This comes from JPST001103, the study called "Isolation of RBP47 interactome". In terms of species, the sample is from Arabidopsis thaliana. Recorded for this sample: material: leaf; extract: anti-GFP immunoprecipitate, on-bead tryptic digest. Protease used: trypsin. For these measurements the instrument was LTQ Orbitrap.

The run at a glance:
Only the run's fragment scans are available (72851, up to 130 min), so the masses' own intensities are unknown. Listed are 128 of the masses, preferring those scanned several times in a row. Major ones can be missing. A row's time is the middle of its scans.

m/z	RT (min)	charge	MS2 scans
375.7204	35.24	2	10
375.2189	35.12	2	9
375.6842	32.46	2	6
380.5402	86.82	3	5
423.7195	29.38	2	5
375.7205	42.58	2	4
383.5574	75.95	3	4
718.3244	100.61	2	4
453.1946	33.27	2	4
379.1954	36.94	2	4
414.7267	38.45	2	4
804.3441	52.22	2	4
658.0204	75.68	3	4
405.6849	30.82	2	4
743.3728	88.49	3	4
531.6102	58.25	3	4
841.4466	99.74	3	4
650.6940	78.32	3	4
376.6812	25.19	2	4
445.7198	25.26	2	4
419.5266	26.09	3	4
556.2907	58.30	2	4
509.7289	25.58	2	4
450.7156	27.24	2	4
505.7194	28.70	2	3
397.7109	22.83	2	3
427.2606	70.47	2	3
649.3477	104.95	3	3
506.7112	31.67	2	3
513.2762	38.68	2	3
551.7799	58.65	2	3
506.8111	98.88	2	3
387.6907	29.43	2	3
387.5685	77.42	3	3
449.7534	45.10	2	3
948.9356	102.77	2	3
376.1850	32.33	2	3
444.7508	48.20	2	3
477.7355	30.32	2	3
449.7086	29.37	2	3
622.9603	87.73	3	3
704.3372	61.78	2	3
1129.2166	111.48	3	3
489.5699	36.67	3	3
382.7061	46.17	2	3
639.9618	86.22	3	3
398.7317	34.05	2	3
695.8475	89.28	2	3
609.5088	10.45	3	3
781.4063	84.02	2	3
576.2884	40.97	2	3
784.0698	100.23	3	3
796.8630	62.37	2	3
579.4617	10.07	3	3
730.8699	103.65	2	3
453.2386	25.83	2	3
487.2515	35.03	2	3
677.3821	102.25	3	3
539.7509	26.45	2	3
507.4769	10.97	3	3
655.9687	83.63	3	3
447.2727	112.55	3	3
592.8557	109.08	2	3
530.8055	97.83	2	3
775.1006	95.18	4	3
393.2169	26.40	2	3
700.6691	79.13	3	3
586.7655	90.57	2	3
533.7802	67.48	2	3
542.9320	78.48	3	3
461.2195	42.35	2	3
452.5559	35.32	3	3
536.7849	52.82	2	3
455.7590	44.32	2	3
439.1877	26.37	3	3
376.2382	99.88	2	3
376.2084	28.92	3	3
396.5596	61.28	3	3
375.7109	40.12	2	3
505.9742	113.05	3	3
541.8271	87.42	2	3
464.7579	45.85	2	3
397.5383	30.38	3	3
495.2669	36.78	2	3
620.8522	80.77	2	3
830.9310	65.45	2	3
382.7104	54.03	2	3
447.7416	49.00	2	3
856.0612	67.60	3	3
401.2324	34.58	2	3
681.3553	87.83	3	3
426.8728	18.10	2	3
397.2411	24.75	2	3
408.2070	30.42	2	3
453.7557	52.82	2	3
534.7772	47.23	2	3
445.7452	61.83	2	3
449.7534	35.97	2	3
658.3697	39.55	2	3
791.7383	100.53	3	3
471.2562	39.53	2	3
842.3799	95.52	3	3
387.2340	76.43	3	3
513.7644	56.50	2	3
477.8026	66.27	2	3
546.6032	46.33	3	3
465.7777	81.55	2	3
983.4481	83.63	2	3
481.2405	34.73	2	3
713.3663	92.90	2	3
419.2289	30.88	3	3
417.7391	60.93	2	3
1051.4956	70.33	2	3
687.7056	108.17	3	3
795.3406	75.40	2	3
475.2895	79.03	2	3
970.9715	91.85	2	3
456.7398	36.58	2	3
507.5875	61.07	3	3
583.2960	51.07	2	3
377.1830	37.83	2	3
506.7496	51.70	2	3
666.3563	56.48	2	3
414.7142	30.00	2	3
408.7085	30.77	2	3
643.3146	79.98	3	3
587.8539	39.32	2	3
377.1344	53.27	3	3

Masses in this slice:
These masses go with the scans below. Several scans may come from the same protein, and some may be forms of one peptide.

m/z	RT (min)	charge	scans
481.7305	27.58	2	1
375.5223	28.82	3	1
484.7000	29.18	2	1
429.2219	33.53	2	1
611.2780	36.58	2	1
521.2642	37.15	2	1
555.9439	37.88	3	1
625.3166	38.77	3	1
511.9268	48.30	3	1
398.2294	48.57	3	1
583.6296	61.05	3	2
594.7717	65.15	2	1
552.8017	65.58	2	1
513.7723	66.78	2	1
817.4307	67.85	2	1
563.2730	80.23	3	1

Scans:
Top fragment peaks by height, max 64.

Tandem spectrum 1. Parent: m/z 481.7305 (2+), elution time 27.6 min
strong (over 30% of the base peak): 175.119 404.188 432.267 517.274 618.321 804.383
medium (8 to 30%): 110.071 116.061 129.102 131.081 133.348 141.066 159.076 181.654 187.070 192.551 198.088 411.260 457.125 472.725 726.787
Proposed peptide: GTGETINDR (prob. 0.99)
From: Chaperone protein dnaJ 3 (ATJ3, Q94AW8) (or a close relative)
Fragment matches:
a(2): 131.081
b(2)-H2O: 141.066
b(2): 159.076
y(1): 175.119
internal GE: 187.070
b(3)-H2O: 198.088
y(3): 404.188
precursor-H2O++: 472.725
y(4): 517.274
y(5): 618.321
y(7): 804.383

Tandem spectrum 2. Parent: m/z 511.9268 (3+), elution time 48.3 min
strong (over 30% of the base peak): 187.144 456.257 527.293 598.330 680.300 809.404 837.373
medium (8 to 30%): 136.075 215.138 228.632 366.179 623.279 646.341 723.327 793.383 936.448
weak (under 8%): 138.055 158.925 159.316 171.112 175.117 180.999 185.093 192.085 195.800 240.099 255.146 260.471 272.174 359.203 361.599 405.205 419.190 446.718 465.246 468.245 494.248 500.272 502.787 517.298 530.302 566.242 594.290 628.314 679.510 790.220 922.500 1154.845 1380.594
Proposed peptide: EVHVEENVAAPSPR (prob. 0.99)
From: hypothetical protein (AT9943_LOCUS21802, A0A7G2FJ54)
Fragment matches:
internal VA: 171.112
y(1): 175.117
internal PS: 185.093
y(4)++: 228.632
y(2)-NH3: 255.146
y(2): 272.174
y(3): 359.203
b(3): 366.179
b(7)++: 419.190
y(4): 456.257
b(4): 465.246
y(5): 527.293
b(5): 594.290
y(6): 598.330
b(6): 723.327
b(7): 837.373
b(8): 936.448

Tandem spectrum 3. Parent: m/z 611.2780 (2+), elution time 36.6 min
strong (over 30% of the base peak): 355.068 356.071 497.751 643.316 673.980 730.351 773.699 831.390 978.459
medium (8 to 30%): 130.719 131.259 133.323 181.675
Proposed peptide: GGEFTSPNQER (prob. 0.90)
From: hypothetical protein (AT9943_LOCUS21802, A0A7G2FJ54)
Fragment matches:
y(5): 643.316
y(6): 730.351
y(7): 831.390
y(8): 978.459

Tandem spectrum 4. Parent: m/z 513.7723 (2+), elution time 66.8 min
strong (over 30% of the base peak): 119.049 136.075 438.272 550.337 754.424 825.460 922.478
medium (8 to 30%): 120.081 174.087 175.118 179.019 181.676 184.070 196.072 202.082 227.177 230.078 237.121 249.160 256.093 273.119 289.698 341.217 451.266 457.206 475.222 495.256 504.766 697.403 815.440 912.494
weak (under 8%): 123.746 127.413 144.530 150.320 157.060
Proposed peptide: NSAGFVYLR (prob. 0.99)
From: Splicing factor-like protein (Q9FIB8)
Fragment matches:
F immonium: 120.081
Y immonium: 136.075
a(2): 174.087
y(1): 175.118
b(2)-H2O: 184.070
b(2): 202.082
b(3)-NH3: 256.093
b(3): 273.119
y(3): 451.266
precursor-H2O++: 504.766
y(4): 550.337
y(5): 697.403
y(6): 754.424
y(7): 825.460
y(8): 912.494

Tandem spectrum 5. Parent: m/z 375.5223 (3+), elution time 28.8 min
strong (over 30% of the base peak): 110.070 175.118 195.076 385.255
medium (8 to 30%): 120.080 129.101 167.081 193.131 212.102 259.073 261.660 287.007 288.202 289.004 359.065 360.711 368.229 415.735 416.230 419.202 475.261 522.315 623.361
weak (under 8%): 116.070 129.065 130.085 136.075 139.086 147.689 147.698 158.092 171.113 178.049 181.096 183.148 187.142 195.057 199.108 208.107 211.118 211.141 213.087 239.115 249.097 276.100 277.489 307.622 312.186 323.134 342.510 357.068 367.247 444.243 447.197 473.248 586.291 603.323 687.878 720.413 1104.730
Proposed peptide: ADM[Oxidation]APTHPIR (prob. 0.99)
From: 14-3-3-like protein G-BOX factor 14 lambda (GRF6, P48349)
Fragment matches:
H immonium: 110.070
y(1)-NH3: 158.092
internal PT-CO: 171.113
y(1): 175.118
internal PT-H2O: 181.096
y(3)++: 193.131
internal PT: 199.108
internal TH-CO: 211.118
internal TH: 239.115
y(4)++: 261.660
y(2): 288.202
y(5)++: 312.186
y(6)++: 360.711
y(3)-H2O: 367.247
y(3)-NH3: 368.229
y(3): 385.255
y(4): 522.315
y(5): 623.361
y(6): 720.413

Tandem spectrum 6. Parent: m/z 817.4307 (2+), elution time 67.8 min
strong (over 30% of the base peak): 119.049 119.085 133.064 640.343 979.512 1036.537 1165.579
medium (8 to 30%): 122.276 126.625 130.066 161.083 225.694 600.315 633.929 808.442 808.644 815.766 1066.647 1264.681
Proposed peptide: QLGAVEGPLEPPPSSR (prob. 0.90)
From: Plant UBX domain-containing protein 4 (PUX4, Q8RWU7)
Fragment matches:
y(6): 640.343
precursor-H2O++: 808.442
y(9): 979.512
y(10): 1036.537
y(11): 1165.579

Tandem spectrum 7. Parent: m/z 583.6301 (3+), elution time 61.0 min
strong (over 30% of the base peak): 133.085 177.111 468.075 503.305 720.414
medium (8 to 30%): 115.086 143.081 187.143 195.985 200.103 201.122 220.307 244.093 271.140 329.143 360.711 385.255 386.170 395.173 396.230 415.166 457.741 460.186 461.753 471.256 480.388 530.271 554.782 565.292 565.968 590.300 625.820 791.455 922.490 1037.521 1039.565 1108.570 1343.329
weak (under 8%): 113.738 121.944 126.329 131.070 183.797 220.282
Against scan 5, the neutral mass is about 624.32 Da heavier. The peaks in common include that scan's y(3), y(6) and y(6)++.
Proposed peptide: AAQDIAAADMAPTHPIR (prob. 0.99)
From: 14-3-3-like protein G-BOX factor 14 lambda (GRF6, P48349)
Fragment matches:
a(2): 115.086
b(2): 143.081
internal AQ: 200.103
internal QD: 244.093
b(3): 271.140
internal AAAD: 329.143
y(6)++: 360.711
y(3): 385.255
b(4): 386.170
y(7)++: 396.230
internal DMAP: 415.166
y(8)++: 461.753
y(10)++: 554.782
y(11)++: 590.300
y(12)++: 625.820
y(6): 720.414
y(7): 791.455
y(8): 922.490
y(9): 1037.521

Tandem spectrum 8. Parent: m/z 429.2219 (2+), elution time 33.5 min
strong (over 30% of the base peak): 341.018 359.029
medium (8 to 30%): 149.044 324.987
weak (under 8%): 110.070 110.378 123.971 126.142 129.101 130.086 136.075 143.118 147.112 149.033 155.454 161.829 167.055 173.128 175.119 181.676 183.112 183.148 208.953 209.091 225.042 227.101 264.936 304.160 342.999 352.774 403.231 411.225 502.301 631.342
Proposed peptide: EPEVVER (prob. 0.90)
From: Splicing factor-like protein (Q9FIB8)
Fragment matches:
y(1): 175.119
b(2)-H2O: 209.091
b(2): 227.101
y(2): 304.160
y(3): 403.231
y(4): 502.301
y(5): 631.342

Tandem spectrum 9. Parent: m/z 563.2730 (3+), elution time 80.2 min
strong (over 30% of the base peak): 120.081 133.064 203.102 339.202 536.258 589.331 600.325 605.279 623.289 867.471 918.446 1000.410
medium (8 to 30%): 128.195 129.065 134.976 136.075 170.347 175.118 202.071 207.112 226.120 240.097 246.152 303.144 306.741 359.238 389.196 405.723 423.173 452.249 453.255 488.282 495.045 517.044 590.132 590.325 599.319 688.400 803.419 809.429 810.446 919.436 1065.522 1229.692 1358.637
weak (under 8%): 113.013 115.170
Proposed peptide: HNGNISFDDVTEIAR (prob. 0.99)
From: Large ribosomal subunit protein uL11z (RPL12A, P50883) (or a close relative)
Fragment matches:
F immonium: 120.081
y(1): 175.118
y(2): 246.152
b(6)-H2O++: 303.144
y(3): 359.238
b(4): 423.173
y(4): 488.282
b(5): 536.258
y(5): 589.331
b(6)-H2O: 605.279
b(6): 623.289
y(6): 688.400
y(7): 803.419
y(8): 918.446
b(9): 1000.410
y(9): 1065.522

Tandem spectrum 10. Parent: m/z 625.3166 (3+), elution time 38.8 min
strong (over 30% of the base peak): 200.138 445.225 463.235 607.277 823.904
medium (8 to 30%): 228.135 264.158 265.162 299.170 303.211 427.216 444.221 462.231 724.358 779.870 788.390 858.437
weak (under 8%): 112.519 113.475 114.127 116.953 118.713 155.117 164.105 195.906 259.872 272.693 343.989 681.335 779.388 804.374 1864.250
Proposed peptide: NLAQSNSTTVGGTGPADRK (prob. 0.90)
From: Splicing factor-like protein (Q9FIB8)
Fragment matches:
a(2): 200.138
b(2): 228.135
b(3): 299.170
y(2): 303.211
y(15)++: 724.358
y(16)-H2O++: 779.388
y(16)-NH3++: 779.870
y(16)++: 788.390
y(17)++: 823.904
y(9): 858.437

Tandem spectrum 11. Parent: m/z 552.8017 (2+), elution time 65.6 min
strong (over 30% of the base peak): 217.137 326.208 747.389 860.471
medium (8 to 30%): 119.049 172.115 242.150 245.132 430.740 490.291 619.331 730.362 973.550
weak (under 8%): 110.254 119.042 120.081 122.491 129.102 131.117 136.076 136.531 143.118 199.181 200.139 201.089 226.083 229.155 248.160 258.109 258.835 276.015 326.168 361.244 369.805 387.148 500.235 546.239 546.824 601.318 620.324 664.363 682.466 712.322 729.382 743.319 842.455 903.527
Proposed peptide: MIIQEELTK (prob. 0.99)
From: DEK domain-containing chromatin-associated protein 3 (DEK3, Q9SUA1)
Fragment matches:
y(1)-H2O: 129.102
a(2): 217.137
internal IQ: 242.150
b(2): 245.132
y(2): 248.160
internal QE: 258.109
y(3): 361.244
internal QEE: 387.148
y(7)++: 430.740
y(4): 490.291
internal IQEE: 500.235
y(5)-H2O: 601.318
y(5): 619.331
y(6)-H2O: 729.382
y(6)-NH3: 730.362
y(6): 747.389
y(7)-H2O: 842.455
y(7): 860.471
y(8): 973.550

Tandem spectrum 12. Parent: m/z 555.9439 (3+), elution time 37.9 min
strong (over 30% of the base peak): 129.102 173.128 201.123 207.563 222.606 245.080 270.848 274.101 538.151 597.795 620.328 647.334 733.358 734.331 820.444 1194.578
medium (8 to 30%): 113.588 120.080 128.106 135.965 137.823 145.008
Proposed peptide: VTGDVTGDTTVSEKEK (prob. 0.90)
From: DEK domain-containing chromatin-associated protein 3 (DEK3, Q9SUA1)
Fragment matches:
y(1)-H2O: 129.102
a(2): 173.128
b(2): 201.123
y(11)++: 597.795
y(5): 620.328
y(12)++: 647.334
y(14)++: 733.358
y(7): 820.444
y(11): 1194.578

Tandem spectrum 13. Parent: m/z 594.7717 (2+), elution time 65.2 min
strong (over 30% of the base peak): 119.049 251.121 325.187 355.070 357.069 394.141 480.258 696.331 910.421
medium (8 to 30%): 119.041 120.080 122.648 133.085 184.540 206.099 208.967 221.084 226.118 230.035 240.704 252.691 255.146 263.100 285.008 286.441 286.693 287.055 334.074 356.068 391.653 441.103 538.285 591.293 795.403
Proposed peptide: MFDVSEPQVH (prob. 0.99)
From: Eukaryotic translation initiation factor 3 subunit C (TIF3C1, O49160)
Fragment matches:
F immonium: 120.080
a(2): 251.121
y(2): 255.146
internal PQV: 325.187
b(3): 394.141
y(4): 480.258
y(5)-H2O: 591.293
y(6): 696.331
y(7): 795.403
y(8): 910.421

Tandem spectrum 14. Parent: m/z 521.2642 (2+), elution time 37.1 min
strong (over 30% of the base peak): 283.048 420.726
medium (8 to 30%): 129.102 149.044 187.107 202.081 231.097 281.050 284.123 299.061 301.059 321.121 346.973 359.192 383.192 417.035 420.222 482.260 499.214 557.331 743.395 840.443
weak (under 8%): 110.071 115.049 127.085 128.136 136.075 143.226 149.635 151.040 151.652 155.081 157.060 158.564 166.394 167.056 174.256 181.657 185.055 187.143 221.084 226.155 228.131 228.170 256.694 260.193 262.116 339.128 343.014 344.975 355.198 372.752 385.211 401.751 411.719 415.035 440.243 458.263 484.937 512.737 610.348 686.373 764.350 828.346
Proposed peptide: SNPGEVVKPD (prob. 0.99)
From: Chaperone protein dnaJ 3 (ATJ3, Q94AW8)
Fragment matches:
b(2)-NH3: 185.055
b(2): 202.081
y(2): 231.097
internal PGE: 284.123
b(4)-NH3: 339.128
y(3): 359.192
internal PGEV: 383.192
internal GEVV: 385.211
y(8)-H2O++: 411.719
y(8)++: 420.726
y(4)-H2O: 440.243
y(4): 458.263
internal PGEVV: 482.260
y(5): 557.331
y(6): 686.373
y(7): 743.395
y(8): 840.443

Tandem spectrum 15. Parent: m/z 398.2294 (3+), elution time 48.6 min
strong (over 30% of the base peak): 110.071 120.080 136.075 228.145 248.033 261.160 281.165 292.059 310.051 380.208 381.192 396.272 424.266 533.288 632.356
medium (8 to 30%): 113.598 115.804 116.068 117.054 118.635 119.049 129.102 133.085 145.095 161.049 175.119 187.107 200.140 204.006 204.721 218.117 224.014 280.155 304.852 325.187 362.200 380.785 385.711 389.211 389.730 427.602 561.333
Proposed peptide: RAPVHVNLMR (prob. 0.98)
From: Plant UBX domain-containing protein 4 (PUX4, Q8RWU7) (or a close relative)
Fragment matches:
H immonium: 110.071
y(1): 175.119
b(2): 228.145
b(5)++: 281.165
a(4): 396.272
b(4): 424.266
y(4): 533.288
b(5): 561.333
y(5): 632.356

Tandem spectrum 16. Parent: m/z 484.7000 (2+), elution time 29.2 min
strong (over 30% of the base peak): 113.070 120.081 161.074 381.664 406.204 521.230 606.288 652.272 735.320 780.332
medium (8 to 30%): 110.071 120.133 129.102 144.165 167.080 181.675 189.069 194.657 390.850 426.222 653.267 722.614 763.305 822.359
Proposed peptide: GMQMDGSSR (prob. 0.99)
From: Eukaryotic translation initiation factor 3 subunit C (TIF3C1, O49160)
Fragment matches:
a(2): 161.074
b(2): 189.069
y(7)-H2O++: 381.664
y(4): 406.204
y(5): 521.230
y(6): 652.272
y(7)-NH3: 763.305
y(7): 780.332

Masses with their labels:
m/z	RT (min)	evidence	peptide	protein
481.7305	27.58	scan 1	GTGETINDR	ATJ3 (or a close relative)
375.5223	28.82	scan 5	ADM[Oxidation]APTHPIR	GRF6
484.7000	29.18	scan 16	GMQMDGSSR	TIF3C1
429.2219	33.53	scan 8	EPEVVER	Splicing factor-like protein (Q9FIB8)
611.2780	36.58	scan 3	GGEFTSPNQER	hypothetical protein (A0A7G2FJ54)
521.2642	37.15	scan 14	SNPGEVVKPD	ATJ3
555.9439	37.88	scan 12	VTGDVTGDTTVSEKEK	DEK3
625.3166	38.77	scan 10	NLAQSNSTTVGGTGPADRK	Splicing factor-like protein (Q9FIB8)
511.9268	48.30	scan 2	EVHVEENVAAPSPR	hypothetical protein (A0A7G2FJ54)
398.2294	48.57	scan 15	RAPVHVNLMR	PUX4 (or a close relative)
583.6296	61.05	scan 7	AAQDIAAADMAPTHPIR	GRF6
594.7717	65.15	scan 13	MFDVSEPQVH	TIF3C1
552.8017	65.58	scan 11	MIIQEELTK	DEK3
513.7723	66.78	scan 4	NSAGFVYLR	Splicing factor-like protein (Q9FIB8)
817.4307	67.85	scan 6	QLGAVEGPLEPPPSSR	PUX4
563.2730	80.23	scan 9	HNGNISFDDVTEIAR	RPL12A (or a close relative)

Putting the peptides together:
- Scans 1 and 14: 2 peptides of Chaperone protein dnaJ 3 (ATJ3, Q94AW8). These scans cover residues 196-204 and 303-312 of its 420 residues. 1 of the peptides could also come from a close relative.
- Scans 2 and 3: 2 peptides of hypothetical protein (AT9943_LOCUS21802, A0A7G2FJ54). These scans cover residues 56-69 and 141-151 of its 974 residues.
- Scans 4, 8 and 10: 3 peptides of Splicing factor-like protein (Q9FIB8). These scans cover residues 141-147, 248-266 and 479-487 of its 604 residues.
- Scans 5 and 7: 2 peptides of 14-3-3-like protein G-BOX factor 14 lambda (GRF6, P48349). These scans cover residues 160-176 of its 248 residues.
- Scans 6 and 15: 2 peptides of Plant UBX domain-containing protein 4 (PUX4, Q8RWU7). These scans cover residues 71-86 and 158-167 of its 303 residues. 1 of the peptides could also come from a close relative.
- Scans 11 and 12: 2 peptides of DEK domain-containing chromatin-associated protein 3 (DEK3, Q9SUA1). These scans cover residues 457-472 and 724-732 of its 763 residues.
- Scans 13 and 16: 2 peptides of Eukaryotic translation initiation factor 3 subunit C (TIF3C1, O49160). These scans cover residues 737-746 and 882-890 of its 900 residues.